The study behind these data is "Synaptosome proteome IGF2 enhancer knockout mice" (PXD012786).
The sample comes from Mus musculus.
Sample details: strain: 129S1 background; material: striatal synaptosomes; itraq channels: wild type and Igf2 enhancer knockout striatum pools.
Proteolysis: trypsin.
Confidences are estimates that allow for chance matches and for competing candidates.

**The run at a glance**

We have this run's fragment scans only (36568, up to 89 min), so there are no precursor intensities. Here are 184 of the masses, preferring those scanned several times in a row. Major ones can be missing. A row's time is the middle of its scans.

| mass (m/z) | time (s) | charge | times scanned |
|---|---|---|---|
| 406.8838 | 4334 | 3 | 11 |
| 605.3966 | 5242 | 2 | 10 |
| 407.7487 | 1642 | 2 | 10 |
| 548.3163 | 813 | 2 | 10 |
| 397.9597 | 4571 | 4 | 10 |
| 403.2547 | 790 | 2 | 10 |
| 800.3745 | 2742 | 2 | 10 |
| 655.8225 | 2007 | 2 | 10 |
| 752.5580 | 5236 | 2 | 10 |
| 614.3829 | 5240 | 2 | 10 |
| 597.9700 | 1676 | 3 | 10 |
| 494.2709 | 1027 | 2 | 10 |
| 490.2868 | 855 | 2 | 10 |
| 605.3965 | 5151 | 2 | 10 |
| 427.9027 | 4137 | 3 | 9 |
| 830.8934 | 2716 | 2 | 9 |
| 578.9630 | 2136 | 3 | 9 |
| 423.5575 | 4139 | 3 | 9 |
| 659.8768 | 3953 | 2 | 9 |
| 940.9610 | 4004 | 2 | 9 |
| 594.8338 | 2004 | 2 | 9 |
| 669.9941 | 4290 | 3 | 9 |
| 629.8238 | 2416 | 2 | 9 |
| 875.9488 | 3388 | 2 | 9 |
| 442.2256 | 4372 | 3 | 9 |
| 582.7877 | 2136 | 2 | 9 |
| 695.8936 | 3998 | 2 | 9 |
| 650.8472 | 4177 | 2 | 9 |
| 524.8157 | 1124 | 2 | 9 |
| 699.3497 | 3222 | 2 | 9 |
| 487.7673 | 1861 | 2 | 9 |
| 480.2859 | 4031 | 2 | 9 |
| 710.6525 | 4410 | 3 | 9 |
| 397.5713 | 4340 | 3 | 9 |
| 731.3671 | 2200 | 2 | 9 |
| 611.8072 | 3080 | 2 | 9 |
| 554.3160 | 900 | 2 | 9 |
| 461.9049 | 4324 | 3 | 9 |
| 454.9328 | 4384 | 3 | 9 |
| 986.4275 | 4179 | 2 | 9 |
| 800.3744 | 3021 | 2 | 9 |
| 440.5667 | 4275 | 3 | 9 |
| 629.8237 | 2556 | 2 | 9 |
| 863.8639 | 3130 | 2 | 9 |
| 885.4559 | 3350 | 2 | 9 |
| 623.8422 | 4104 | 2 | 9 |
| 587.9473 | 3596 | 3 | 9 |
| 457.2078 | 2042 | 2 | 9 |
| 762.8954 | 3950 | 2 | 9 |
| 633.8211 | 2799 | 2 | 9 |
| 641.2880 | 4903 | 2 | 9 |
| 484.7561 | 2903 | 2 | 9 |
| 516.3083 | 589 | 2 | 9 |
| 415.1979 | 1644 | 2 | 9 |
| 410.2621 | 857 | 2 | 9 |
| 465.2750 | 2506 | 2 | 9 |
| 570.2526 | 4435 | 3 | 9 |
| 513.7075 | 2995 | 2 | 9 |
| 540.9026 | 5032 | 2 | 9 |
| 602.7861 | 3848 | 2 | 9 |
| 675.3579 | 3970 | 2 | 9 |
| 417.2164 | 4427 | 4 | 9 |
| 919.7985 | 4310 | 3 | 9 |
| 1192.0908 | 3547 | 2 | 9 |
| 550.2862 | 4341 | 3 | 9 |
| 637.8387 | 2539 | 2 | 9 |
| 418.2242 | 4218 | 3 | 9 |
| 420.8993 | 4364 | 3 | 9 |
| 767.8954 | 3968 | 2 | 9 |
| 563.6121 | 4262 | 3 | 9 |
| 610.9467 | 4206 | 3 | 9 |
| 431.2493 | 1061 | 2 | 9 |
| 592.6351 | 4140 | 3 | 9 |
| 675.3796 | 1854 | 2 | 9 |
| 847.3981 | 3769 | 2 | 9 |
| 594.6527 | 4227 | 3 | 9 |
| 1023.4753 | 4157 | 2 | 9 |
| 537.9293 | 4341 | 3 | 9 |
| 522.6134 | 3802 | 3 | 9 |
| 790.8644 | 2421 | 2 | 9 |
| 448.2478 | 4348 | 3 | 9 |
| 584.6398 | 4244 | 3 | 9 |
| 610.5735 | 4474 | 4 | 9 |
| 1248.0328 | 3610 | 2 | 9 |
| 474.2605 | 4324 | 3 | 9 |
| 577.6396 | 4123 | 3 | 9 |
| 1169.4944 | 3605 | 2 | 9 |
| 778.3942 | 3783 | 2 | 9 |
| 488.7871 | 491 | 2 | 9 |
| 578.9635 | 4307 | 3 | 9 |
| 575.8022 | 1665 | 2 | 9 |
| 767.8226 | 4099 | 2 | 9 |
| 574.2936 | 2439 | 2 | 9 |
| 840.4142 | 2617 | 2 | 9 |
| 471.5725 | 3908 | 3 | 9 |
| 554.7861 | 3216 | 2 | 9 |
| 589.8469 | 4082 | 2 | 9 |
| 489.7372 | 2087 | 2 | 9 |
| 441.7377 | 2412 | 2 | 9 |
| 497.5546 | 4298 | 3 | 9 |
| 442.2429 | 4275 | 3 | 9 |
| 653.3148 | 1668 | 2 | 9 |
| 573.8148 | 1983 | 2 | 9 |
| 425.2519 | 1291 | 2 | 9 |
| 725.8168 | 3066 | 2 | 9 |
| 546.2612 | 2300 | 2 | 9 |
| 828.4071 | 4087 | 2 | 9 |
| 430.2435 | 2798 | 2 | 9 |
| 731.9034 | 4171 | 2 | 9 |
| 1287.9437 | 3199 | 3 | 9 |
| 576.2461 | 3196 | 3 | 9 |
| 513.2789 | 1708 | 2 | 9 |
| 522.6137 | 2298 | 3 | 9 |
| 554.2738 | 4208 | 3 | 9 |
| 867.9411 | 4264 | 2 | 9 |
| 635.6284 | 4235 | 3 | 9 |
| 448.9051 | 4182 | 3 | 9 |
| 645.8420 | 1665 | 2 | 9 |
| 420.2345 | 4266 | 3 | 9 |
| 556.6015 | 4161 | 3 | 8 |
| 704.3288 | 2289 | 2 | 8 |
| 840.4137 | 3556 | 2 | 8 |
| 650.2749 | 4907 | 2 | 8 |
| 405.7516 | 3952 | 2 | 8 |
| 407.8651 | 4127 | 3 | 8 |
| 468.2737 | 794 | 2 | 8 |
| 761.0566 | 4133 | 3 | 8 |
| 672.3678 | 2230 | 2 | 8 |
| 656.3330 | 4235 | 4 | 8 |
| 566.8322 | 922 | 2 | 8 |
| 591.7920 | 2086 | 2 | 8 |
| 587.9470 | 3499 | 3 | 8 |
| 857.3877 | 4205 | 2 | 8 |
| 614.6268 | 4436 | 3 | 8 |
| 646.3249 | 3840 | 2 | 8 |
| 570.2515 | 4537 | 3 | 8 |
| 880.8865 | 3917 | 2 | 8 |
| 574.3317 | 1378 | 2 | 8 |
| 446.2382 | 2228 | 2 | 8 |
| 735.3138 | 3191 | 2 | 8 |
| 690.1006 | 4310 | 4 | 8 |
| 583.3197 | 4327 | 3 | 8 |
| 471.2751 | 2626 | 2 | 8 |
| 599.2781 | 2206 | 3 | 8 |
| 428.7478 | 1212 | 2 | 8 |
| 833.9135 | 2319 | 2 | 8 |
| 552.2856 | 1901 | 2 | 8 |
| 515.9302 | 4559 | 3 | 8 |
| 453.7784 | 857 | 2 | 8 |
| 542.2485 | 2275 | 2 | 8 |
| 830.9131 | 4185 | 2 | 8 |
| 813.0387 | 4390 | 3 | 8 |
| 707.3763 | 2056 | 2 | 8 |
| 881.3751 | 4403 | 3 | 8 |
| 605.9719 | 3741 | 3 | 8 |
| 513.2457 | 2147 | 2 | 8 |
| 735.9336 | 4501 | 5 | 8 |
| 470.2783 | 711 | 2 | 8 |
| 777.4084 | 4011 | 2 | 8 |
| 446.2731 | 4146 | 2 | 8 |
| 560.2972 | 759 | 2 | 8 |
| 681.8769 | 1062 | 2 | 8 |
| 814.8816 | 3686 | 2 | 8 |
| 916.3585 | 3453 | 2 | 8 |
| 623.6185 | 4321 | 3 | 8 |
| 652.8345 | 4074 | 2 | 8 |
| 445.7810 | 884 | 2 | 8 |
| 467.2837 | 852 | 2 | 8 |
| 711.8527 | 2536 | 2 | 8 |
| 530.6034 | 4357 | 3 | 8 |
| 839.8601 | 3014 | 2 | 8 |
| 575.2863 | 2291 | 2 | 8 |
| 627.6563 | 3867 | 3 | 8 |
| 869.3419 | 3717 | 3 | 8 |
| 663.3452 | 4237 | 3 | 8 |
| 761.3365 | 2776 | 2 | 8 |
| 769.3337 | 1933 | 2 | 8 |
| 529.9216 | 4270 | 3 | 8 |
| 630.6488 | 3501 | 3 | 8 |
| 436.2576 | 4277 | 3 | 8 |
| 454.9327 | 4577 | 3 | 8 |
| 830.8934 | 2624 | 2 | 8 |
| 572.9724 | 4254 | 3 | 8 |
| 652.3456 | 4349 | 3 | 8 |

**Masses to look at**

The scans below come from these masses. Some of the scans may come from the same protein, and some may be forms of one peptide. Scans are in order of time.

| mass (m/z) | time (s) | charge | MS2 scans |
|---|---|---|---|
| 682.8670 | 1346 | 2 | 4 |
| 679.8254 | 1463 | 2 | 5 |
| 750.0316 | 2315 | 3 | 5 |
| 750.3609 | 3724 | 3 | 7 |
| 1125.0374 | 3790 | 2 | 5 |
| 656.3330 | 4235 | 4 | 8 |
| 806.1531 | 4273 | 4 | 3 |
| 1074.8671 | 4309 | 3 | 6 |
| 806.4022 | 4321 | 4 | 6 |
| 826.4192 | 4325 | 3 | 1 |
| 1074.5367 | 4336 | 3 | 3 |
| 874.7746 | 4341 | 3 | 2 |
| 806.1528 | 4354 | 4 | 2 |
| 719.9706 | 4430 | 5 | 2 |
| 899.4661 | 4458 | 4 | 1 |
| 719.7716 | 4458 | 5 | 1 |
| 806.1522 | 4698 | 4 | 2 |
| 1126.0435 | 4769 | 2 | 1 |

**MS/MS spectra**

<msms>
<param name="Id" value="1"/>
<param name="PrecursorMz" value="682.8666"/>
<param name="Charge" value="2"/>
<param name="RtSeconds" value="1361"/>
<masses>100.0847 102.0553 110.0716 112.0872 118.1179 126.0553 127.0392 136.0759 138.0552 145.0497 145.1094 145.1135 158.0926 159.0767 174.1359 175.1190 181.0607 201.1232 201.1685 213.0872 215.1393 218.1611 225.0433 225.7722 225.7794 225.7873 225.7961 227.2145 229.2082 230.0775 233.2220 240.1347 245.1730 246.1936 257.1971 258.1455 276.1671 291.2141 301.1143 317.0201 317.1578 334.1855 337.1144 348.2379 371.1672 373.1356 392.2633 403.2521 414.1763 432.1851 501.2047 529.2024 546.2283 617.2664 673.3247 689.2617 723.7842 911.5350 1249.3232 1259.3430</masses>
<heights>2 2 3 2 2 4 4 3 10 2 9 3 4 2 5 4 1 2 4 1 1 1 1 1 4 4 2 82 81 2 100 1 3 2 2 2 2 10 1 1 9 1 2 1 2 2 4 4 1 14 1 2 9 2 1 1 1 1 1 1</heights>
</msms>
Suggested sequence: (+144.10)-GDDNAVTGVTK(+144.10)
P(correct): 90%
Source protein: Gamma-aminobutyric acid receptor subunit beta-2 (Gabrb2, P63137)
Annotation: [(145.1094, "tag ion"), (174.1359, "a1"), (291.2141, "y1"), (317.1578, "b2"), (392.2633, "y2"), (414.1763, "b3-H2O"), (432.1851, "b3"), (529.2024, "b4-NH3"), (546.2283, "b4"), (617.2664, "b5")]

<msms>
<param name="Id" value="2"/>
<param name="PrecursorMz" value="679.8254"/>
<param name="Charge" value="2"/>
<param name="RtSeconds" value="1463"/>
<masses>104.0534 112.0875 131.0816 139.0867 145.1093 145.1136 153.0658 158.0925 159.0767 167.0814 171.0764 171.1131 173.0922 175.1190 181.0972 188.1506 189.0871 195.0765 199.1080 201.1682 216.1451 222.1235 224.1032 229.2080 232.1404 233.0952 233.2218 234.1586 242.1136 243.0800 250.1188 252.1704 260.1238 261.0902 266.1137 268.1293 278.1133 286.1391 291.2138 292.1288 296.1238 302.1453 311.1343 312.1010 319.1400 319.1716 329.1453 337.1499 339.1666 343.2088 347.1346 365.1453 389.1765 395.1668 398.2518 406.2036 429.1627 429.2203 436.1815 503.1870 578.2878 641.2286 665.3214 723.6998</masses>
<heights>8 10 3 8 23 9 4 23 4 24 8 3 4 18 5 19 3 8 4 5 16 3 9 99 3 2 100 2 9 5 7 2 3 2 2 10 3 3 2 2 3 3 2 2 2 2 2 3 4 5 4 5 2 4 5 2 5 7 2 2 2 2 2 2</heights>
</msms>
Suggested sequence: (+144.10)-AIS(+79.97)PTSATSSGR
P(correct): 90%
Not ruled out: (+144.10)-AISPT(+79.97)SATSSGR (5%)
Source protein: Unconventional myosin-Va (Myo5a, Q99104)
Annotation for the first candidate: [(112.0875, "Imm-R-NH3"), (145.1093, "tag ion"), (158.0925, "y1-NH3"), (175.1190, "y1"), (188.1506, "a1"), (216.1451, "b1"), (232.1404, "y2"), (302.1453, "y3-NH3"), (319.1716, "y3"), (389.1765, "y4-NH3"), (398.2518, "b3-H3PO4"), (406.2036, "y4"), (578.2878, "y6"), (665.3214, "y7")]

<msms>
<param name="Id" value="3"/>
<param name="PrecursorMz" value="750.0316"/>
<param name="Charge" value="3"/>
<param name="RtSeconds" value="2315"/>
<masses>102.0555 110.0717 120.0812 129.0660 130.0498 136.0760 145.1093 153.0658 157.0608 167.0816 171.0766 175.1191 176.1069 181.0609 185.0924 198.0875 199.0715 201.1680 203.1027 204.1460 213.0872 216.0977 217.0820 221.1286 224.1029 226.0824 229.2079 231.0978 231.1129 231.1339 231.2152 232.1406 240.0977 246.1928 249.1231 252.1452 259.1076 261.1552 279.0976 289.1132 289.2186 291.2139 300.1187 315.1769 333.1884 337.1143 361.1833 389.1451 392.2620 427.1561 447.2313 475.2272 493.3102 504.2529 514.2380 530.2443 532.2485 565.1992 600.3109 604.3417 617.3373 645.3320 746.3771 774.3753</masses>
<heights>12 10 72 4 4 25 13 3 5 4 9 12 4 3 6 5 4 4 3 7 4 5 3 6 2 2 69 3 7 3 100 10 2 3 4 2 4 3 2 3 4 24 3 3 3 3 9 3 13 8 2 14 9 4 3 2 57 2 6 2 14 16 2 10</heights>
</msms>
Suggested sequence: (+144.10)-SENGLEFTSSGSANTETTK(+144.10)
P(correct): 99%
Source protein: Non-selective voltage-gated ion channel VDAC1 (Vdac1, Q60932)
Annotation: [(102.0555, "Imm-E"), (120.0812, "Imm-F"), (145.1093, "tag ion"), (198.0875, "internal-GSA-H2O"), (204.1460, "a1"), (216.0977, "internal-GSA"), (232.1406, "b1"), (291.2139, "y1"), (333.1884, "a2"), (361.1833, "b2"), (392.2620, "y2"), (447.2313, "a3"), (475.2272, "b3"), (493.3102, "y3"), (504.2529, "a4"), (514.2380, "b4-H2O"), (532.2485, "b4"), (604.3417, "y4-H2O"), (617.3373, "a5"), (645.3320, "b5"), (746.3771, "a6"), (774.3753, "b6")]

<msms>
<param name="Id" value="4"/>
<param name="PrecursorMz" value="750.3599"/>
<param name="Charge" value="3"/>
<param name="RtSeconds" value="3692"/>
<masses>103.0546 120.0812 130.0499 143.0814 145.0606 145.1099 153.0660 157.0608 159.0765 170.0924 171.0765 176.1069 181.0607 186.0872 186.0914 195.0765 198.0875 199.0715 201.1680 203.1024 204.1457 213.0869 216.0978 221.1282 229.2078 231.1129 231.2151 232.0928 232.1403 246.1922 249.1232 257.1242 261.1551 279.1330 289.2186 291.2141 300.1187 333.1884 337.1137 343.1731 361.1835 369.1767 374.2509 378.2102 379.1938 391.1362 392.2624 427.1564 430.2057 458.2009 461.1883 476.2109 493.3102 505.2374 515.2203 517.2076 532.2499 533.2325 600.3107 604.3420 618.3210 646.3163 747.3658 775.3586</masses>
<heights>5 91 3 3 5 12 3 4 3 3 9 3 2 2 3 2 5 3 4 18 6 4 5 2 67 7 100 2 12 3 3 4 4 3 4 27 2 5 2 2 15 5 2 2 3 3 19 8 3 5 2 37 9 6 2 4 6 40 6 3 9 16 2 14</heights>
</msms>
Compared with scan 3, this peptide measures about 0.98 Da heavier. Recurring here: that scan's b1, b2, y1, y2 and y3. Shifted by that mass: scan 3's b3 to 476.2109, b4 to 533.2325, b5 to 646.3163, b6 to 775.3586.
Suggested sequence: (+144.10)-SEN(+0.98)GLEFTSSGSANTETTK(+144.10)
P(correct): 99%
Source protein: Non-selective voltage-gated ion channel VDAC1 (Vdac1, Q60932)
Annotation: [(120.0812, "Imm-F"), (145.0606, "internal-SG"), (145.1099, "tag ion"), (159.0765, "internal-SA"), (186.0872, "internal-AN"), (198.0875, "internal-NT-H2O"), (203.1024, "internal-TT"), (204.1457, "a1"), (216.0978, "internal-NT"), (221.1282, "internal-FT-CO"), (231.1129, "internal-FT-H2O"), (232.0928, "internal-SSG"), (232.1403, "b1"), (249.1232, "internal-FT"), (291.2141, "y1"), (333.1884, "a2"), (343.1731, "b2-H2O"), (361.1835, "b2"), (374.2509, "y2-H2O"), (392.2624, "y2"), (458.2009, "b3-H2O"), (476.2109, "b3"), (493.3102, "y3"), (505.2374, "a4"), (515.2203, "b4-H2O"), (533.2325, "b4"), (604.3420, "y4-H2O"), (618.3210, "a5"), (646.3163, "b5"), (747.3658, "a6"), (775.3586, "b6")]

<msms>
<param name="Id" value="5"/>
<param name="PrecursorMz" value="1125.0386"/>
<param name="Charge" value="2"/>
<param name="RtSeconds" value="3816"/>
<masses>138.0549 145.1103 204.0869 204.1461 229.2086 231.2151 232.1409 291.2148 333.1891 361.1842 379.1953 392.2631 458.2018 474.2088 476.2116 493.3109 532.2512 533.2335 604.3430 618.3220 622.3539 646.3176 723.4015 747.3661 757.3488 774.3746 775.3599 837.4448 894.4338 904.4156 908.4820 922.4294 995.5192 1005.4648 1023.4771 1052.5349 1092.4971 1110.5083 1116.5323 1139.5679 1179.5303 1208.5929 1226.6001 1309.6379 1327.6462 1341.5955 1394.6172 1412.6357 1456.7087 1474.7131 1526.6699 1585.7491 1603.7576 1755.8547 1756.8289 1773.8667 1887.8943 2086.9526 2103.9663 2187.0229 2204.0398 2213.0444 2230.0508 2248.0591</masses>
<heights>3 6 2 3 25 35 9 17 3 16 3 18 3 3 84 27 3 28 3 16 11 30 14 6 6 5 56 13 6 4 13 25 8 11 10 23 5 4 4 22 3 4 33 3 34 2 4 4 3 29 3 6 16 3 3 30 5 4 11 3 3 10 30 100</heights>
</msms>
Same neutral mass as scan 4, at another charge, but 2 min later. Shared peaks include that scan's b2, b3, b4, b5, b6, y1, y2 and y3.
Suggested sequence: (+144.10)-SEN(+0.98)GLEFTSSGSANTETTK(+144.10)
P(correct): 99%
Source protein: Non-selective voltage-gated ion channel VDAC1 (Vdac1, Q60932)
Annotation: [(145.1103, "tag ion"), (204.1461, "a1"), (232.1409, "b1"), (291.2148, "y1"), (333.1891, "a2"), (361.1842, "b2"), (392.2631, "y2"), (458.2018, "b3-H2O"), (476.2116, "b3"), (493.3109, "y3"), (533.2335, "b4"), (604.3430, "y4-H2O"), (618.3220, "a5"), (622.3539, "y4"), (646.3176, "b5"), (723.4015, "y5"), (747.3661, "a6"), (757.3488, "b6-H2O"), (775.3599, "b6"), (837.4448, "y6"), (894.4338, "a7"), (904.4156, "b7-H2O"), (908.4820, "y7"), (922.4294, "b7"), (995.5192, "y8"), (1005.4648, "b8-H2O"), (1023.4771, "b8"), (1052.5349, "y9"), (1092.4971, "b9-H2O"), (1110.5083, "b9"), (1116.5323, "p-NH3 2+"), (1139.5679, "y10"), (1179.5303, "b10-H2O"), (1208.5929, "y11-H2O"), (1226.6001, "y11"), (1309.6379, "y12-H2O"), (1327.6462, "y12"), (1341.5955, "b12"), (1394.6172, "b13-H2O"), (1412.6357, "b13"), (1456.7087, "y13-H2O"), (1474.7131, "y13"), (1526.6699, "b14"), (1585.7491, "y14-H2O"), (1603.7576, "y14"), (1755.8547, "y16-H2O"), (1756.8289, "y16-NH3"), (1773.8667, "y16")]

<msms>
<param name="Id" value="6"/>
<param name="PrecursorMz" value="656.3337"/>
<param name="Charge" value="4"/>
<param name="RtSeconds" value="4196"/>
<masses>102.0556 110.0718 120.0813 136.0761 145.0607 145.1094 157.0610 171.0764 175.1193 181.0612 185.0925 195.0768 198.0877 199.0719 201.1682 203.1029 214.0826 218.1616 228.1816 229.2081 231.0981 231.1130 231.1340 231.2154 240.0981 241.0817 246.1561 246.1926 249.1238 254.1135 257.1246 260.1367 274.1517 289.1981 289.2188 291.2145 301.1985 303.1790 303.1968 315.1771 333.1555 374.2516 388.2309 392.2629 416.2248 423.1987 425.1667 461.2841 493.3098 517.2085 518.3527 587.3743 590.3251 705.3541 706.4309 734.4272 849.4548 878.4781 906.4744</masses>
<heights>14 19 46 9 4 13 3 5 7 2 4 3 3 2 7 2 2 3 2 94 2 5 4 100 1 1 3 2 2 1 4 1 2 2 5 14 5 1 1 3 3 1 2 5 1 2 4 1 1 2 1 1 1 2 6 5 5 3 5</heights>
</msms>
Compared with scan 5, the neutral mass is about 373.24 Da heavier. The peaks in common include scan 5's y1, y2 and y3. Shifted by that mass: that scan's b2 to 734.4272 (b4 here), b3 to 849.4548 (b5 here), b4 to 906.4744 (b6 here).
Suggested sequence: (+144.10)-TK(+144.10)SEN(+0.98)GLEFTSSGSANTETTK(+144.10)
P(correct): 85%
Source protein: Non-selective voltage-gated ion channel VDAC1 (Vdac1, Q60932)
Annotation: [(102.0556, "Imm-E"), (120.0813, "Imm-F"), (145.1094, "tag ion"), (218.1616, "a1"), (246.1561, "b1"), (291.2145, "y1"), (303.1968, "b3 2+"), (374.2516, "y2-H2O"), (392.2629, "y2"), (416.2248, "b5-H2O 2+"), (493.3098, "y3"), (518.3527, "b2"), (587.3743, "b3-H2O"), (706.4309, "a4"), (734.4272, "b4"), (849.4548, "b5"), (878.4781, "a6"), (906.4744, "b6")]

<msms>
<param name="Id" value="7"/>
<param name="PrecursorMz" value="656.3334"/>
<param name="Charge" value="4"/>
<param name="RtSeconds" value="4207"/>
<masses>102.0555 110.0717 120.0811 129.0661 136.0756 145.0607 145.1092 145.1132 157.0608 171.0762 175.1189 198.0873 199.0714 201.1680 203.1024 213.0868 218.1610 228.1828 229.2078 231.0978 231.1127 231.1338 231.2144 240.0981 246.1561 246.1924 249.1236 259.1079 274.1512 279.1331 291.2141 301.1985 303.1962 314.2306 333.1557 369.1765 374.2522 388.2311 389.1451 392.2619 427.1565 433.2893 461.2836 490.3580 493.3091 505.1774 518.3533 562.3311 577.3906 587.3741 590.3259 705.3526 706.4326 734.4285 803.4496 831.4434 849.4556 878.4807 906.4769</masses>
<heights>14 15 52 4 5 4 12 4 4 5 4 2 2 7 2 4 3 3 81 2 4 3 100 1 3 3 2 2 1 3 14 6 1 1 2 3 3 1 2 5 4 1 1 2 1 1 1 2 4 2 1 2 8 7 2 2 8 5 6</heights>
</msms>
Same precursor as scan 6 and at about the same time. Recurring here: scan 6's b2, b3 2+, b4, b5, b6, y1, y2 and y3.
Suggested sequence: (+144.10)-TK(+144.10)SEN(+0.98)GLEFTSSGSANTETTK(+144.10)
P(correct): 90%
Source protein: Non-selective voltage-gated ion channel VDAC1 (Vdac1, Q60932)
Annotation: [(102.0555, "Imm-E"), (120.0811, "Imm-F"), (145.1092, "tag ion"), (218.1610, "a1"), (246.1561, "b1"), (291.2141, "y1"), (303.1962, "b3 2+"), (374.2522, "y2-H2O"), (392.2619, "y2"), (490.3580, "a2"), (493.3091, "y3"), (518.3533, "b2"), (577.3906, "a3"), (587.3741, "b3-H2O"), (706.4326, "a4"), (734.4285, "b4"), (831.4434, "b5-H2O"), (849.4556, "b5"), (878.4807, "a6"), (906.4769, "b6")]

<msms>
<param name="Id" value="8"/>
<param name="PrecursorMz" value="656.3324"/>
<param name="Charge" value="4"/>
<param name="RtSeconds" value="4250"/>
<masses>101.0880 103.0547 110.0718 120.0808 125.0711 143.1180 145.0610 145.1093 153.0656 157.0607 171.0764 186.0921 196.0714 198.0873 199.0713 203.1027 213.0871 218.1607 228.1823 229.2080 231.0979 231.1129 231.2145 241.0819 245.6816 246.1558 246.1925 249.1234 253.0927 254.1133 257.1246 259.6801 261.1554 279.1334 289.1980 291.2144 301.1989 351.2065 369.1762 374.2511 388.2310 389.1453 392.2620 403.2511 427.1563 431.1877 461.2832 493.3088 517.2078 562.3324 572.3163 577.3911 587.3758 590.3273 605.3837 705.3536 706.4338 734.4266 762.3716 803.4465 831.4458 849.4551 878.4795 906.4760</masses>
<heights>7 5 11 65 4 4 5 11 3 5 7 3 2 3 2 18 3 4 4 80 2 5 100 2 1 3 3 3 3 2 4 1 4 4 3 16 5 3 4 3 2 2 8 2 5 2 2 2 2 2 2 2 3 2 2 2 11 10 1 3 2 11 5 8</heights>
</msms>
Same precursor as scan 7. Recurring here: that scan's b1, b4, b5, b6, y1, y2 and y3.
Suggested sequence: (+144.10)-TK(+144.10)SEN(+0.98)GLEFTSSGSANTETTK(+144.10)
P(correct): 80%
Source protein: Non-selective voltage-gated ion channel VDAC1 (Vdac1, Q60932), if the peptide is right
Annotation: [(120.0808, "Imm-F"), (145.1093, "tag ion"), (218.1607, "a1"), (246.1558, "b1"), (259.6801, "b2 2+"), (291.2144, "y1"), (374.2511, "y2-H2O"), (392.2620, "y2"), (493.3088, "y3"), (577.3911, "a3"), (587.3758, "b3-H2O"), (605.3837, "b3"), (706.4338, "a4"), (734.4266, "b4"), (831.4458, "b5-H2O"), (849.4551, "b5"), (878.4795, "a6"), (906.4760, "b6")]

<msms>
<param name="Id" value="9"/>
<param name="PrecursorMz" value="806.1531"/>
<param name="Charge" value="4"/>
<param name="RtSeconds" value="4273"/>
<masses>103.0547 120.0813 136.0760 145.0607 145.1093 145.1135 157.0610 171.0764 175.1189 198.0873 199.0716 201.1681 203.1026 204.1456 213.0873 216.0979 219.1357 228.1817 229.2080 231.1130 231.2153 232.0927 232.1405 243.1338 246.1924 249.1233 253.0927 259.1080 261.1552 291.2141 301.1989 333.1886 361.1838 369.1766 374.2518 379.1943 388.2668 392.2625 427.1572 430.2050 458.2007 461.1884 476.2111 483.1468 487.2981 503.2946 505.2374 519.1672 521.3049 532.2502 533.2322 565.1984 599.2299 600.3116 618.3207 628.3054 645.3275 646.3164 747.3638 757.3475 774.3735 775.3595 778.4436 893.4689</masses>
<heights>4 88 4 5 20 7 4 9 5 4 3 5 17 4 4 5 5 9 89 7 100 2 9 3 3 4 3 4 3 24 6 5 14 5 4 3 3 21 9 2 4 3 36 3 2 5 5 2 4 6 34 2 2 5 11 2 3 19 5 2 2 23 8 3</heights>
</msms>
Compared with scan 5, this peptide measures about 972.52 Da heavier. Recurring here: that scan's b1, b2, b3, b4, b5, b6, y1 and y2.
Suggested sequence: (+144.10)-SEN(+0.98)GLEFTSSGSANTETTK(+144.10)VNGSLETK(+144.10)
P(correct): 90%
Source protein: Non-selective voltage-gated ion channel VDAC1 (Vdac1, Q60932)
Annotation: [(120.0813, "Imm-F"), (145.0607, "internal-SG"), (145.1093, "tag ion"), (198.0873, "internal-NT-H2O"), (203.1026, "internal-TT"), (204.1456, "a1"), (216.0979, "internal-NT"), (231.1130, "internal-FT-H2O"), (232.0927, "internal-SSG"), (232.1405, "b1"), (243.1338, "internal-LE"), (249.1233, "internal-FT"), (261.1552, "y3 2+"), (291.2141, "y1"), (333.1886, "a2"), (361.1838, "b2"), (374.2518, "y2-H2O"), (392.2625, "y2"), (458.2007, "b3-H2O"), (476.2111, "b3"), (503.2946, "y3-H2O"), (505.2374, "a4"), (521.3049, "y3"), (533.2322, "b4"), (618.3207, "a5"), (628.3054, "b5-H2O"), (646.3164, "b5"), (747.3638, "a6"), (757.3475, "b6-H2O"), (775.3595, "b6"), (778.4436, "y6")]

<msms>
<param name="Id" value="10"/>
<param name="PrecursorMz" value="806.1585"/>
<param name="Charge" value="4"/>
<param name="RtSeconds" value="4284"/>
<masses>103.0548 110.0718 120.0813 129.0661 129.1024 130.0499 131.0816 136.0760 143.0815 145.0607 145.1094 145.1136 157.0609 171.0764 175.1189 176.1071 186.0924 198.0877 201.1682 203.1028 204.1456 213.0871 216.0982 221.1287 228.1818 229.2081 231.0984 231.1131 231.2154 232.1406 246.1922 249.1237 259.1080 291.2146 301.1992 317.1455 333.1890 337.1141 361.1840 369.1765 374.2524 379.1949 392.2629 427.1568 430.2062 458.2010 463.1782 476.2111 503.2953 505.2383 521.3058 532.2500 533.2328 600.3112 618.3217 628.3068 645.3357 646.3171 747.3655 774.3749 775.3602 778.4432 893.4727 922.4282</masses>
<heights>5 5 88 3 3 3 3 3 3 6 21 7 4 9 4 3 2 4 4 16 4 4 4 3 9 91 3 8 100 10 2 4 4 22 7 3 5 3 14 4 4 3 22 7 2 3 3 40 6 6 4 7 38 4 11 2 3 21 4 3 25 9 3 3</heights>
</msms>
Same precursor as scan 9 and at about the same time. The peaks in common include scan 9's b3, b4, b5, b6, y1, y2, y3 and y6.
Suggested sequence: (+144.10)-SEN(+0.98)GLEFTSSGSANTETTK(+144.10)VNGSLETK(+144.10)
P(correct): 90%
Source protein: Non-selective voltage-gated ion channel VDAC1 (Vdac1, Q60932)
Annotation: [(120.0813, "Imm-F"), (145.0607, "internal-SG"), (145.1094, "tag ion"), (198.0877, "internal-NT-H2O"), (203.1028, "internal-TT"), (204.1456, "a1"), (213.0871, "internal-TE-H2O"), (216.0982, "internal-NT"), (221.1287, "internal-FT-CO"), (231.0984, "internal-TE"), (231.1131, "internal-FT-H2O"), (232.1406, "b1"), (249.1237, "internal-FT"), (291.2146, "y1"), (333.1890, "a2"), (361.1840, "b2"), (374.2524, "y2-H2O"), (392.2629, "y2"), (458.2010, "b3-H2O"), (476.2111, "b3"), (503.2953, "y3-H2O"), (505.2383, "a4"), (521.3058, "y3"), (533.2328, "b4"), (618.3217, "a5"), (628.3068, "b5-H2O"), (646.3171, "b5"), (747.3655, "a6"), (775.3602, "b6"), (778.4432, "y6"), (922.4282, "b7")]

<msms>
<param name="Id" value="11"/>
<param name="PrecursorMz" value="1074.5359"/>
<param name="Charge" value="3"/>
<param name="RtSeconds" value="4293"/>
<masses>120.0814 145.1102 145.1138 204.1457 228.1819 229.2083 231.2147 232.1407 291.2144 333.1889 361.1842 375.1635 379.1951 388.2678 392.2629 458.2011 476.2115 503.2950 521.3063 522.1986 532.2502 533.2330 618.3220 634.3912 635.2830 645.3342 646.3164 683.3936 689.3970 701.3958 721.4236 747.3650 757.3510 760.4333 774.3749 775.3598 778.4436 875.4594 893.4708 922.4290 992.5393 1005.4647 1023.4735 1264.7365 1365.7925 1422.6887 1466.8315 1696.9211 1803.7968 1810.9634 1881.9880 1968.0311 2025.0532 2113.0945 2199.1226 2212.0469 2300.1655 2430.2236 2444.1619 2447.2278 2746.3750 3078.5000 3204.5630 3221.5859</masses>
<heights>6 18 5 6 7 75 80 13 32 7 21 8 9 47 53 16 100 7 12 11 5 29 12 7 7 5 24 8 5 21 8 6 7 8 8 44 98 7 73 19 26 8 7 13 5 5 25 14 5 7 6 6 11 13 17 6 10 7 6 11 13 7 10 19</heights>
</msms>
The same neutral mass as scan 9, in a different charge state and at about the same time. A modification may sit on another residue here, which would move the fragments between the two sites. Recurring here: that scan's b1, b2, y1, y2, y3 and y6.
Suggested sequence: (+144.10)-SENGLEFTSSGSANTETTK(+144.10)VN(+0.98)GSLETK(+144.10)
P(correct): 80%
Not ruled out: (+144.10)-SEN(+0.98)GLEFTSSGSANTETTK(+144.10)VNGSLETK(+144.10) (20%)
Source protein: Non-selective voltage-gated ion channel VDAC1 (Vdac1, Q60932)
Annotation for the first candidate: [(120.0814, "Imm-F"), (145.1102, "tag ion"), (204.1457, "a1"), (232.1407, "b1"), (291.2144, "y1"), (333.1889, "a2"), (361.1842, "b2"), (392.2629, "y2"), (458.2011, "b3-NH3"), (503.2950, "y3-H2O"), (521.3063, "y3"), (532.2502, "b4"), (634.3912, "y4"), (645.3342, "b5"), (683.3936, "y10 2+"), (721.4236, "y5"), (757.3510, "b6-NH3"), (760.4333, "y6-H2O"), (774.3749, "b6"), (778.4436, "y6"), (875.4594, "y7-H2O"), (893.4708, "y7"), (992.5393, "y8"), (1005.4647, "b8-NH3"), (1264.7365, "y9"), (1365.7925, "y10"), (1466.8315, "y11"), (1696.9211, "y13"), (1810.9634, "y14"), (1881.9880, "y15"), (2113.0945, "y18"), (2212.0469, "b19-H2O"), (2430.2236, "y21-H2O"), (2444.1619, "b21"), (3221.5859, "p")]

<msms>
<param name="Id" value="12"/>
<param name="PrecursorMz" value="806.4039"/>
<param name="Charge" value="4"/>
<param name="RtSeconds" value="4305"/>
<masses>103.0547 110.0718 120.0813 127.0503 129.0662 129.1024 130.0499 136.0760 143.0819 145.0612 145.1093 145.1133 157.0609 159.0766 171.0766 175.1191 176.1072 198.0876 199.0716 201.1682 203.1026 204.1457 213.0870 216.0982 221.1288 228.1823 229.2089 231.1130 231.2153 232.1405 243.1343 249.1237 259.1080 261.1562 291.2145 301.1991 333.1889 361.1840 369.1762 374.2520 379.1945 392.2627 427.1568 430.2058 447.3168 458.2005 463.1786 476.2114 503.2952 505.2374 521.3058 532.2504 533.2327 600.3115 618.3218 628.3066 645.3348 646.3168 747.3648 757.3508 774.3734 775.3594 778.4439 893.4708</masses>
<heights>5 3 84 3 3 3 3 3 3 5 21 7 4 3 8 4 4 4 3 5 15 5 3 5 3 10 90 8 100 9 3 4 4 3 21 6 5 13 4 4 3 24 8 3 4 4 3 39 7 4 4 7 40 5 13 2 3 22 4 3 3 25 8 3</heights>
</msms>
Suggested sequence: (+144.10)-SEN(+0.98)GLEFTSSGSANTETTK(+144.10)VNGSLETK(+144.10) selected as M+1
P(correct): 90%
Source protein: Non-selective voltage-gated ion channel VDAC1 (Vdac1, Q60932)
Annotation: [(120.0813, "Imm-F"), (127.0503, "internal-SG-H2O"), (145.0612, "internal-SG"), (145.1093, "tag ion"), (159.0766, "internal-SA"), (198.0876, "internal-NT-H2O"), (203.1026, "internal-TT"), (204.1457, "a1"), (216.0982, "internal-NT"), (221.1288, "internal-FT-CO"), (231.1130, "internal-FT-H2O"), (232.1405, "b1"), (243.1343, "internal-LE"), (249.1237, "internal-FT"), (261.1562, "y3 2+"), (291.2145, "y1"), (333.1889, "a2"), (361.1840, "b2"), (374.2520, "y2-H2O"), (392.2627, "y2"), (458.2005, "b3-H2O"), (476.2114, "b3"), (503.2952, "y3-H2O"), (505.2374, "a4"), (521.3058, "y3"), (533.2327, "b4"), (618.3218, "a5"), (628.3066, "b5-H2O"), (646.3168, "b5"), (747.3648, "a6"), (757.3508, "b6-H2O"), (775.3594, "b6"), (778.4439, "y6")]

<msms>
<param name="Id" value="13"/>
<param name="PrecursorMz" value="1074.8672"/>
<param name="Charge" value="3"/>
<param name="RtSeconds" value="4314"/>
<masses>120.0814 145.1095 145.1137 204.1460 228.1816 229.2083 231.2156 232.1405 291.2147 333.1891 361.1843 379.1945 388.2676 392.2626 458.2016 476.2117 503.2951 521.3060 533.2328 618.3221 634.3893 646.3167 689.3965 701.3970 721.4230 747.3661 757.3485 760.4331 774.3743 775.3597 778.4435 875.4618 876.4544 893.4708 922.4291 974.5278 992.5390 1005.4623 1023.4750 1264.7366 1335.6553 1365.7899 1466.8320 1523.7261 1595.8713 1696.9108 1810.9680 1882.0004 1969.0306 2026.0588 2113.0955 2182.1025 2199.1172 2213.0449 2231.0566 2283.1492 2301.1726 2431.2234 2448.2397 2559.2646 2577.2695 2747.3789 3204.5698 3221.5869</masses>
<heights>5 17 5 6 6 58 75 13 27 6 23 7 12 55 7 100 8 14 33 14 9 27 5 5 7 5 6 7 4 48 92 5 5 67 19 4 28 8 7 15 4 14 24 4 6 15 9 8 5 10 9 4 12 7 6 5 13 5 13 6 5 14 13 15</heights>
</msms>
Suggested sequence: (+144.10)-SEN(+0.98)GLEFTSSGSANTETTK(+144.10)VNGSLETK(+144.10) selected as M+1
P(correct): 90%
Source protein: Non-selective voltage-gated ion channel VDAC1 (Vdac1, Q60932)
Annotation: [(120.0814, "Imm-F"), (145.1095, "tag ion"), (204.1460, "a1"), (232.1405, "b1"), (291.2147, "y1"), (333.1891, "a2"), (361.1843, "b2"), (392.2626, "y2"), (458.2016, "b3-H2O"), (476.2117, "b3"), (503.2951, "y3-H2O"), (521.3060, "y3"), (533.2328, "b4"), (618.3221, "a5"), (634.3893, "y4"), (646.3167, "b5"), (721.4230, "y5"), (747.3661, "a6"), (757.3485, "b6-H2O"), (760.4331, "y6-H2O"), (775.3597, "b6"), (778.4435, "y6"), (875.4618, "y7-NH3"), (922.4291, "b7"), (974.5278, "y8-NH3"), (1005.4623, "b8-H2O"), (1023.4750, "b8"), (2182.1025, "y19-NH3"), (2199.1172, "y19"), (2213.0449, "b19-H2O"), (2231.0566, "b19"), (2283.1492, "y20-NH3"), (2559.2646, "y22-NH3"), (3221.5869, "p")]

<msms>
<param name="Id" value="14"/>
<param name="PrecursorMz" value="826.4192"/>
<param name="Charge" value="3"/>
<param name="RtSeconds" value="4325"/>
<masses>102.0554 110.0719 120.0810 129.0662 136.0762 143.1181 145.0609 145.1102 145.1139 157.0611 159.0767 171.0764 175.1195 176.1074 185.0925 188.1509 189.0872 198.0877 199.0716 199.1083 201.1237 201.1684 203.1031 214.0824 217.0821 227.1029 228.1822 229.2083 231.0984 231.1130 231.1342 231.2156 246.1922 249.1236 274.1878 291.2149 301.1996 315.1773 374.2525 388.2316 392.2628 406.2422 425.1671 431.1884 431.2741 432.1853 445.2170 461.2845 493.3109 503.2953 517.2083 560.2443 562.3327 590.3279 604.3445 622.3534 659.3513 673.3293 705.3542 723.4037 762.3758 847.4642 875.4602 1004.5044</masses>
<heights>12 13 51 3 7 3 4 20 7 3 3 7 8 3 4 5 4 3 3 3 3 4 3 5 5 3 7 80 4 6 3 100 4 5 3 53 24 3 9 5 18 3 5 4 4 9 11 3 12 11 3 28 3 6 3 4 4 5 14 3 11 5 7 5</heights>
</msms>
Against scan 7, the neutral mass is about 145.07 Da lighter. Recurring here: scan 7's y1, y2 and y3.
Suggested sequence: TK(+144.10)SENGLEFTSSGSANTETTK(+144.10)
P(correct): 90%
Source protein: Non-selective voltage-gated ion channel VDAC1 (Vdac1, Q60932)
Annotation: [(102.0554, "Imm-E"), (120.0810, "Imm-F"), (145.1102, "tag ion"), (274.1878, "y1-NH3"), (291.2149, "y1"), (374.2525, "b2"), (392.2628, "y2"), (461.2845, "b3"), (493.3109, "y3"), (562.3327, "a4"), (590.3279, "b4"), (604.3445, "y4-H2O"), (622.3534, "y4"), (723.4037, "y5")]

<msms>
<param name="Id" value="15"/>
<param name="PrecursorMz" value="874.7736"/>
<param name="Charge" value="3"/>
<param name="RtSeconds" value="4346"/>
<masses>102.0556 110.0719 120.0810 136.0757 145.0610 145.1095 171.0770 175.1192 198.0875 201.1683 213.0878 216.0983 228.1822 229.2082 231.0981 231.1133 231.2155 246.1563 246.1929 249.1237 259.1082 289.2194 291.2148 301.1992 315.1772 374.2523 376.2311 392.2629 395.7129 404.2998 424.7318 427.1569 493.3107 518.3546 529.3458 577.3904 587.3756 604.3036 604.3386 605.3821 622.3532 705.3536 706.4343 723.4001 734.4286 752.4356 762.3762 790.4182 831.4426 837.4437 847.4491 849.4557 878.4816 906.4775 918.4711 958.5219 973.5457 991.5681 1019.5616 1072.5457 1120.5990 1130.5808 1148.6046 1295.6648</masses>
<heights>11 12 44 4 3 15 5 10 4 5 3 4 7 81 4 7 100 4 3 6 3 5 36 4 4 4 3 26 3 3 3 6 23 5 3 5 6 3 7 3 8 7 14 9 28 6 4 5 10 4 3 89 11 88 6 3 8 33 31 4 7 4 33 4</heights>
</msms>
Same neutral mass as scan 7, at another charge, but 2 min later. The peaks in common include that scan's b1, b2, b4, b5, b6, y1, y2 and y3.
Suggested sequence: (+144.10)-TK(+144.10)SEN(+0.98)GLEFTSSGSANTETTK(+144.10)
P(correct): 99%
Source protein: Non-selective voltage-gated ion channel VDAC1 (Vdac1, Q60932)
Annotation: [(102.0556, "Imm-E"), (120.0810, "Imm-F"), (145.0610, "internal-SG"), (145.1095, "tag ion"), (198.0875, "internal-NT-H2O"), (213.0878, "internal-TE-H2O"), (216.0983, "internal-NT"), (231.0981, "internal-TE"), (231.1133, "internal-FT-H2O"), (246.1563, "b1"), (249.1237, "internal-FT"), (291.2148, "y1"), (374.2523, "y2-H2O"), (392.2629, "y2"), (493.3107, "y3"), (518.3546, "b2"), (577.3904, "a3"), (587.3756, "b3-H2O"), (604.3036, "internal-K(+144.10)SEN(+0.98)"), (604.3386, "y4-H2O"), (605.3821, "b3"), (622.3532, "y4"), (706.4343, "a4"), (723.4001, "y5"), (734.4286, "b4"), (831.4426, "b5-H2O"), (837.4437, "y6"), (849.4557, "b5"), (878.4816, "a6"), (906.4775, "b6"), (991.5681, "a7"), (1019.5616, "b7"), (1148.6046, "b8"), (1295.6648, "b9")]

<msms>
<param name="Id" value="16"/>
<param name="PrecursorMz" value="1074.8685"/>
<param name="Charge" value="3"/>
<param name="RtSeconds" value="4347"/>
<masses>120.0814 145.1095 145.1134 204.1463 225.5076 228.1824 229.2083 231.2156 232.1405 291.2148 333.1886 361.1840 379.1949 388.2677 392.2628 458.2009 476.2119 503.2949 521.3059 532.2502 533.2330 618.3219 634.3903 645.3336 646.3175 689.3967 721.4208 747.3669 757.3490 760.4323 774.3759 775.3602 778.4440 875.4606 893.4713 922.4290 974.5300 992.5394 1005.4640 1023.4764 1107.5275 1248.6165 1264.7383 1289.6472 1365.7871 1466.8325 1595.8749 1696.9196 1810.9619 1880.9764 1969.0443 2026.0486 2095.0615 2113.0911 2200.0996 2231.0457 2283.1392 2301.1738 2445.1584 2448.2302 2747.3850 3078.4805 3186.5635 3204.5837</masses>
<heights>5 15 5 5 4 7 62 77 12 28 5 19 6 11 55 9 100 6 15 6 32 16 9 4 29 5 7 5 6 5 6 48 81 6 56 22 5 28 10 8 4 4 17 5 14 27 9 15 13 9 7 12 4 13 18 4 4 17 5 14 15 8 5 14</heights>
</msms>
Suggested sequence: (+144.10)-SENGLEFTSSGSANTETTK(+144.10)VN(+0.98)GSLETK(+144.10) selected as M+1
P(correct): 75%
Not ruled out: (+144.10)-SEN(+0.98)GLEFTSSGSANTETTK(+144.10)VNGSLETK(+144.10) selected as M+1 (15%)
Source protein: Non-selective voltage-gated ion channel VDAC1 (Vdac1, Q60932)
Annotation for the first candidate: [(120.0814, "Imm-F"), (145.1095, "tag ion"), (204.1463, "a1"), (232.1405, "b1"), (291.2148, "y1"), (333.1886, "a2"), (361.1840, "b2"), (392.2628, "y2"), (458.2009, "b3-NH3"), (503.2949, "y3-H2O"), (521.3059, "y3"), (532.2502, "b4"), (634.3903, "y4"), (645.3336, "b5"), (721.4208, "y5"), (757.3490, "b6-NH3"), (760.4323, "y6-H2O"), (774.3759, "b6"), (778.4440, "y6"), (875.4606, "y7-H2O"), (893.4713, "y7"), (974.5300, "y8-H2O"), (992.5394, "y8"), (1005.4640, "b8-NH3"), (1264.7383, "y9"), (1365.7871, "y10"), (1466.8325, "y11"), (1595.8749, "y12"), (1696.9196, "y13"), (1810.9619, "y14"), (1969.0443, "y16"), (2026.0486, "y17"), (2095.0615, "y18-H2O"), (2113.0911, "y18"), (2283.1392, "y20-H2O"), (2301.1738, "y20"), (2448.2302, "y21"), (2747.3850, "y24")]

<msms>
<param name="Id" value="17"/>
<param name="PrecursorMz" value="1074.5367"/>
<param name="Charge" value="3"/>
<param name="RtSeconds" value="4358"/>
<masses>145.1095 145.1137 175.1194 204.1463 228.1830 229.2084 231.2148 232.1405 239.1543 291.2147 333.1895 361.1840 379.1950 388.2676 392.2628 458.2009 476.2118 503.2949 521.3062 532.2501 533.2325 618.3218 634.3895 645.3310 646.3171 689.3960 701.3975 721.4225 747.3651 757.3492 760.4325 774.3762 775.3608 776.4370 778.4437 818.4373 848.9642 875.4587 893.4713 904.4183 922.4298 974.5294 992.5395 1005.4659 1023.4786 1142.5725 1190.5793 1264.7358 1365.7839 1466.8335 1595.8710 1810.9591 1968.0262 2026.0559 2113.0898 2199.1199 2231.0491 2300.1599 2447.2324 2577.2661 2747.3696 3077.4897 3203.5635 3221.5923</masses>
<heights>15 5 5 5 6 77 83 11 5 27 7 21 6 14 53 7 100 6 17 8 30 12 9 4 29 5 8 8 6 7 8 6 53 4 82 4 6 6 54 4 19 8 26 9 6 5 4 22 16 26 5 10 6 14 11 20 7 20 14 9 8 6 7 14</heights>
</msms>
The same neutral mass as scan 9, at another charge. A modification may sit on another residue here, which would move the fragments between the two sites. Recurring here: scan 9's b1, b2, y1, y2, y3 and y6.
Suggested sequence: (+144.10)-SENGLEFTSSGSANTETTK(+144.10)VN(+0.98)GSLETK(+144.10)
P(correct): 80%
Not ruled out: (+144.10)-SEN(+0.98)GLEFTSSGSANTETTK(+144.10)VNGSLETK(+144.10) (20%)
Source protein: Non-selective voltage-gated ion channel VDAC1 (Vdac1, Q60932)
Annotation for the first candidate: [(145.1095, "tag ion"), (204.1463, "a1"), (232.1405, "b1"), (291.2147, "y1"), (333.1895, "a2"), (361.1840, "b2"), (392.2628, "y2"), (458.2009, "b3-NH3"), (503.2949, "y3-H2O"), (521.3062, "y3"), (532.2501, "b4"), (634.3895, "y4"), (645.3310, "b5"), (721.4225, "y5"), (757.3492, "b6-NH3"), (760.4325, "y6-H2O"), (774.3762, "b6"), (778.4437, "y6"), (848.9642, "y13 2+"), (875.4587, "y7-H2O"), (893.4713, "y7"), (904.4183, "b7-NH3"), (974.5294, "y8-H2O"), (992.5395, "y8"), (1005.4659, "b8-NH3"), (1142.5725, "y20-NH3 2+"), (1264.7358, "y9"), (1365.7839, "y10"), (1466.8335, "y11"), (1595.8710, "y12"), (1810.9591, "y14"), (2026.0559, "y17"), (2113.0898, "y18"), (2577.2661, "y22"), (2747.3696, "y24"), (3221.5923, "p")]

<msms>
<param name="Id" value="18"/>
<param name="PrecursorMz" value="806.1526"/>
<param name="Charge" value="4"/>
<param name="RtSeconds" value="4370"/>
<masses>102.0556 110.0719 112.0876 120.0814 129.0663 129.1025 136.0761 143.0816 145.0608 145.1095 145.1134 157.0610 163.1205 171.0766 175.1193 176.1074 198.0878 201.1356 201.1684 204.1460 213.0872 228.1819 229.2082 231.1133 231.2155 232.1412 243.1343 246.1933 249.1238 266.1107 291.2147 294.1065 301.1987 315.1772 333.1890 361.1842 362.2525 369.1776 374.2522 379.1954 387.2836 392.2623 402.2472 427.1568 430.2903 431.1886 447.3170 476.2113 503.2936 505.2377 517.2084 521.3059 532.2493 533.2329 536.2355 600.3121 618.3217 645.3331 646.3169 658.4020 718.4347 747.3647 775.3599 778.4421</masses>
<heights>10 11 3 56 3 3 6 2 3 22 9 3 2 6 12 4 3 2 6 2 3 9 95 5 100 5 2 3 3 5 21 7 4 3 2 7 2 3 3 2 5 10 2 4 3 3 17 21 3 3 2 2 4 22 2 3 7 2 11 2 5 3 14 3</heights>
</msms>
The same precursor as scan 9, but 2 min later. The peaks in common include scan 9's b3, b4, b5, b6, y1, y2, y3 and y6.
Suggested sequence: (+144.10)-SEN(+0.98)GLEFTSSGSANTETTK(+144.10)VNGSLETK(+144.10)
P(correct): 90%
Source protein: Non-selective voltage-gated ion channel VDAC1 (Vdac1, Q60932)
Annotation: [(102.0556, "Imm-E"), (120.0814, "Imm-F"), (145.1095, "tag ion"), (204.1460, "a1"), (232.1412, "b1"), (291.2147, "y1"), (333.1890, "a2"), (361.1842, "b2"), (374.2522, "y2-H2O"), (392.2623, "y2"), (476.2113, "b3"), (503.2936, "y3-H2O"), (505.2377, "a4"), (521.3059, "y3"), (533.2329, "b4"), (618.3217, "a5"), (646.3169, "b5"), (747.3647, "a6"), (775.3599, "b6"), (778.4421, "y6")]

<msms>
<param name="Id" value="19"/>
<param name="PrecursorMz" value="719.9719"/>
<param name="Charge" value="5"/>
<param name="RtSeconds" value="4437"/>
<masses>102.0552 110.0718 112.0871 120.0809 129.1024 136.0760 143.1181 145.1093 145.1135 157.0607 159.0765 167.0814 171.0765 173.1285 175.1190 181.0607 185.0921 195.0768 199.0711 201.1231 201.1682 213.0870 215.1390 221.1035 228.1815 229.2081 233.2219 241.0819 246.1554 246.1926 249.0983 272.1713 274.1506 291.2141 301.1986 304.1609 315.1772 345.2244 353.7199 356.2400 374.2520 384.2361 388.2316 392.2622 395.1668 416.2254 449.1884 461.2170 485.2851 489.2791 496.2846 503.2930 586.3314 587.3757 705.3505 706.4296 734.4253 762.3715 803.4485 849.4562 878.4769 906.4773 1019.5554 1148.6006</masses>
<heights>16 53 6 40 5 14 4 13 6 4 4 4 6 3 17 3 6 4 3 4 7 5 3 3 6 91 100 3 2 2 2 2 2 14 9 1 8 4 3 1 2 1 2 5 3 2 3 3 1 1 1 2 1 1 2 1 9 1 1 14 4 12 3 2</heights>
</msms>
Suggested sequence: (+144.10)-TK(+144.10)SEN(+0.98)GLEFTSSGSANTETTK(+144.10)VNGSLETK(+144.10) selected as M+1
P(correct): 75%
Source protein: Non-selective voltage-gated ion channel VDAC1 (Vdac1, Q60932), if the peptide is right
Annotation: [(102.0552, "Imm-E"), (120.0809, "Imm-F"), (145.1093, "tag ion"), (246.1554, "b1"), (291.2141, "y1"), (374.2520, "y2-H2O"), (392.2622, "y2"), (416.2254, "b5-H2O 2+"), (489.2791, "y11 3+"), (496.2846, "y8 2+"), (503.2930, "y3-H2O"), (587.3757, "b3-H2O"), (706.4296, "a4"), (734.4253, "b4"), (849.4562, "b5"), (878.4769, "a6"), (906.4773, "b6"), (1019.5554, "b7"), (1148.6006, "b8")]

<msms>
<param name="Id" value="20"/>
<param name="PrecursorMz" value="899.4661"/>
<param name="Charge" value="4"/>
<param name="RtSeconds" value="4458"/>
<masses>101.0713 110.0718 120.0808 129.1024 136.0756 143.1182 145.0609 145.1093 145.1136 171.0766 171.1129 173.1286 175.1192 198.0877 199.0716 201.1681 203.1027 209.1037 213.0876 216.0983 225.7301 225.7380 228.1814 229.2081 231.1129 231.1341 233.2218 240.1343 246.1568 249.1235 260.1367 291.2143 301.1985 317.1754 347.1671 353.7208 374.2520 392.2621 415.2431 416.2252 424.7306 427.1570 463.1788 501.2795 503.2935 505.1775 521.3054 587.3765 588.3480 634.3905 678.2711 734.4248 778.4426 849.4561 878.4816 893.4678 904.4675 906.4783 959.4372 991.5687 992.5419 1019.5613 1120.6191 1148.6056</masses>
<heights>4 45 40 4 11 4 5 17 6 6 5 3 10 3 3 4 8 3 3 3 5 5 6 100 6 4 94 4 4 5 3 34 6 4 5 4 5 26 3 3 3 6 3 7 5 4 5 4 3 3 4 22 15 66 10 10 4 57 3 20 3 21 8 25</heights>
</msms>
Against scan 10, this peptide measures about 373.23 Da heavier. Recurring here: scan 10's y1, y2, y3 and y6. Shifted by that mass: that scan's b2 to 734.4248 (b4 here), b3 to 849.4561 (b5 here), b4 to 906.4783 (b6 here), b5 to 1019.5613 (b7 here), b6 to 1148.6056 (b8 here).
Suggested sequence: (+144.10)-TK(+144.10)SEN(+0.98)GLEFTSSGSANTETTK(+144.10)VNGSLETK(+144.10)
P(correct): 90%
Source protein: Non-selective voltage-gated ion channel VDAC1 (Vdac1, Q60932)
Annotation: [(120.0808, "Imm-F"), (143.1182, "internal-GL-CO"), (145.0609, "internal-SG"), (145.1093, "tag ion"), (171.1129, "internal-GL"), (198.0877, "internal-NT-H2O"), (203.1027, "internal-TT"), (216.0983, "internal-NT"), (231.1129, "internal-FT-H2O"), (246.1568, "b1"), (249.1235, "internal-FT"), (291.2143, "y1"), (374.2520, "y2-H2O"), (392.2621, "y2"), (416.2252, "b5-H2O 2+"), (501.2795, "b7-H2O 2+"), (503.2935, "y3-H2O"), (521.3054, "y3"), (587.3765, "b3-H2O"), (634.3905, "y4"), (734.4248, "b4"), (778.4426, "y6"), (849.4561, "b5"), (878.4816, "a6"), (906.4783, "b6"), (991.5687, "a7"), (1019.5613, "b7"), (1148.6056, "b8")]

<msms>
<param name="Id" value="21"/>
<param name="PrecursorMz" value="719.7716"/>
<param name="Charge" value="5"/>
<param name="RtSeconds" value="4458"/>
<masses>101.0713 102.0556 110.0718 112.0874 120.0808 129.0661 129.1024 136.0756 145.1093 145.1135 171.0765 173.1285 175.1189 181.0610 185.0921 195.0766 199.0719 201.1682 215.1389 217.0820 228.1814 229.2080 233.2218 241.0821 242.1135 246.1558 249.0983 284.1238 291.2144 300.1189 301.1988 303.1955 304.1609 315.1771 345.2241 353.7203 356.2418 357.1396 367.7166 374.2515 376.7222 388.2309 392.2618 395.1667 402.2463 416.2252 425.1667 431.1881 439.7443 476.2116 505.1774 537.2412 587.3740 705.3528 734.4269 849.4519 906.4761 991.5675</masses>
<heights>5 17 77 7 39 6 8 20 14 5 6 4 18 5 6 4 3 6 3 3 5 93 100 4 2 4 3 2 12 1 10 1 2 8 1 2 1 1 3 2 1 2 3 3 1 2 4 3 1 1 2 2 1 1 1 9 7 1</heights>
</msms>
Same neutral mass as scan 20, at another charge and at about the same time. The peaks in common include that scan's b1, b4, b5, b6, y1 and y2.
Suggested sequence: (+144.10)-TK(+144.10)SEN(+0.98)GLEFTSSGSANTETTK(+144.10)VNGSLETK(+144.10)
P(correct): 75%
Source protein: Non-selective voltage-gated ion channel VDAC1 (Vdac1, Q60932), if the peptide is right
Annotation: [(102.0556, "Imm-E"), (120.0808, "Imm-F"), (145.1093, "tag ion"), (246.1558, "b1"), (291.2144, "y1"), (303.1955, "b3 2+"), (367.7166, "b4 2+"), (374.2515, "y2-H2O"), (392.2618, "y2"), (416.2252, "b5-H2O 2+"), (587.3740, "b3-H2O"), (734.4269, "b4"), (849.4519, "b5"), (906.4761, "b6")]

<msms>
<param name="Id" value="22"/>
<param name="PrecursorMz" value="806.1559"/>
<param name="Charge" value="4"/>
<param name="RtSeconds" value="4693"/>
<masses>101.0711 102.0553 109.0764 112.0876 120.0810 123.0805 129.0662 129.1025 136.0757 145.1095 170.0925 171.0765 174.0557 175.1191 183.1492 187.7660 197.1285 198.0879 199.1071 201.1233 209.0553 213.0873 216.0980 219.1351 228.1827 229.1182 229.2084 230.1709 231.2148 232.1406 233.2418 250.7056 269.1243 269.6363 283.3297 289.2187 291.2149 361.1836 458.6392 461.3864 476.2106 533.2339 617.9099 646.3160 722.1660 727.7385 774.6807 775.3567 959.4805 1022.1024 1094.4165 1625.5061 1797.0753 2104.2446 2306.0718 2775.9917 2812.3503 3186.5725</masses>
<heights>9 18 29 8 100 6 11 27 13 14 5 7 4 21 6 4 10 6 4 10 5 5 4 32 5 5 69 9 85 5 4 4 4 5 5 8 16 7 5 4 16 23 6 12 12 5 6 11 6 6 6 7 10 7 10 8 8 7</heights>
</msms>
Same precursor as scan 10, but 7 min later. Recurring here: that scan's b1, b2, b3, b4, b5, b6 and y1.
Suggested sequence: (+144.10)-SEN(+0.98)GLEFTSSGSANTETTK(+144.10)VNGSLETK(+144.10)
P(correct): 90%
Source protein: Non-selective voltage-gated ion channel VDAC1 (Vdac1, Q60932)
Annotation: [(102.0553, "Imm-E"), (120.0810, "Imm-F"), (145.1095, "tag ion"), (198.0879, "internal-GSA-H2O"), (216.0980, "internal-GSA"), (232.1406, "b1"), (291.2149, "y1"), (361.1836, "b2"), (476.2106, "b3"), (533.2339, "b4"), (646.3160, "b5"), (775.3567, "b6"), (2812.3503, "b25-H2O")]

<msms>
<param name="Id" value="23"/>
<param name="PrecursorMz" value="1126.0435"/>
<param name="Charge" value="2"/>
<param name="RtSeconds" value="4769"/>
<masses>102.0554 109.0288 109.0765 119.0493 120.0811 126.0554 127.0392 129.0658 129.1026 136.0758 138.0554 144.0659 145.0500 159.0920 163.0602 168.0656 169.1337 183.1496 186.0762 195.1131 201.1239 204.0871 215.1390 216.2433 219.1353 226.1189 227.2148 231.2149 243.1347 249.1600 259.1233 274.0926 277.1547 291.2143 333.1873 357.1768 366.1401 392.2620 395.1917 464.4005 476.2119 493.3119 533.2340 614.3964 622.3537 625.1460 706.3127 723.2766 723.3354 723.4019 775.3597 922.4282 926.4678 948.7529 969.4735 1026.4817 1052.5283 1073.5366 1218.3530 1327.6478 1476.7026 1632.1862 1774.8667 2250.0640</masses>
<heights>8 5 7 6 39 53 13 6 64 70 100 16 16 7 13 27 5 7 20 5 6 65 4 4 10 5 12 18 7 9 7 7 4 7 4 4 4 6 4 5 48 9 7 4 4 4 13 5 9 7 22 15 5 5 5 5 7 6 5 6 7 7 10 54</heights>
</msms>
Suggested sequence: (+144.10)-SEN(+0.98)GLEFTSSGSANTETTK(+144.10) selected as M+2
P(correct): 70%
Source protein: Non-selective voltage-gated ion channel VDAC1 (Vdac1, Q60932), if the peptide is right
Annotation: [(102.0554, "Imm-E"), (120.0811, "Imm-F"), (291.2143, "y1"), (333.1873, "a2"), (392.2620, "y2"), (476.2119, "b3"), (493.3119, "y3"), (533.2340, "b4"), (622.3537, "y4"), (723.4019, "y5"), (775.3597, "b6"), (922.4282, "b7"), (1052.5283, "y9"), (1327.6478, "y12")]

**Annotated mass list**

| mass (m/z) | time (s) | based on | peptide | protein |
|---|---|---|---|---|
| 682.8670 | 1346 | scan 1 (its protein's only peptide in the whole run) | (+144.10)-GDDNAVTGVTK(+144.10) | Gabrb2 (rests on one peptide) |
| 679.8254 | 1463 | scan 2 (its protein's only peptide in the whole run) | (+144.10)-AIS(+79.97)PTSATSSGR (site uncertain) | Myo5a (rests on one peptide) |
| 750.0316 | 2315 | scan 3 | (+144.10)-SENGLEFTSSGSANTETTK(+144.10) | Vdac1 |
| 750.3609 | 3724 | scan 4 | (+144.10)-SEN(+0.98)GLEFTSSGSANTETTK(+144.10) | Vdac1 |
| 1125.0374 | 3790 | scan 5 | (+144.10)-SEN(+0.98)GLEFTSSGSANTETTK(+144.10) | Vdac1 |
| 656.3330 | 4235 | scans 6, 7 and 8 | (+144.10)-TK(+144.10)SEN(+0.98)GLEFTSSGSANTETTK(+144.10) | Vdac1 |
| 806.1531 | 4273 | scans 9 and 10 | (+144.10)-SEN(+0.98)GLEFTSSGSANTETTK(+144.10)VNGSLETK(+144.10) | Vdac1 |
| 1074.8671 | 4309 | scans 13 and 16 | (+144.10)-SEN(+0.98)GLEFTSSGSANTETTK(+144.10)VNGSLETK(+144.10) selected as M+1 | Vdac1 |
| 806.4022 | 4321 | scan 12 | (+144.10)-SEN(+0.98)GLEFTSSGSANTETTK(+144.10)VNGSLETK(+144.10) selected as M+1 | Vdac1 |
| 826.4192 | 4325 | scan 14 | TK(+144.10)SENGLEFTSSGSANTETTK(+144.10) | Vdac1 |
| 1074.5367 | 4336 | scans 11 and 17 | (+144.10)-SENGLEFTSSGSANTETTK(+144.10)VN(+0.98)GSLETK(+144.10) (site uncertain) | Vdac1 |
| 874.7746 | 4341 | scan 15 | (+144.10)-TK(+144.10)SEN(+0.98)GLEFTSSGSANTETTK(+144.10) | Vdac1 |
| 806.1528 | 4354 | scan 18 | (+144.10)-SEN(+0.98)GLEFTSSGSANTETTK(+144.10)VNGSLETK(+144.10) | Vdac1 |
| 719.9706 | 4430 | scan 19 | (+144.10)-TK(+144.10)SEN(+0.98)GLEFTSSGSANTETTK(+144.10)VNGSLETK(+144.10) selected as M+1 (uncertain) | Vdac1, if the peptide is right |
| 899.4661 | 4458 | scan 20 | (+144.10)-TK(+144.10)SEN(+0.98)GLEFTSSGSANTETTK(+144.10)VNGSLETK(+144.10) | Vdac1 |
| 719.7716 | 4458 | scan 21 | (+144.10)-TK(+144.10)SEN(+0.98)GLEFTSSGSANTETTK(+144.10)VNGSLETK(+144.10) (uncertain) | Vdac1, if the peptide is right |
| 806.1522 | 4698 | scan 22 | (+144.10)-SEN(+0.98)GLEFTSSGSANTETTK(+144.10)VNGSLETK(+144.10) | Vdac1 |
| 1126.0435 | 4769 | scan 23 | (+144.10)-SEN(+0.98)GLEFTSSGSANTETTK(+144.10) selected as M+2 (uncertain) | Vdac1, if the peptide is right |

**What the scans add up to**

- Scans 3, 4, 5, 6, 7, 9, 10, 11, 12, 13, 14, 15, 16, 17, 18, 20 and 22: 4 peptides of Non-selective voltage-gated ion channel VDAC1 (Vdac1, Q60932). These scans cover residues 46-74 of its 296 residues. Scans 8, 19, 21 and 23 may belong here too.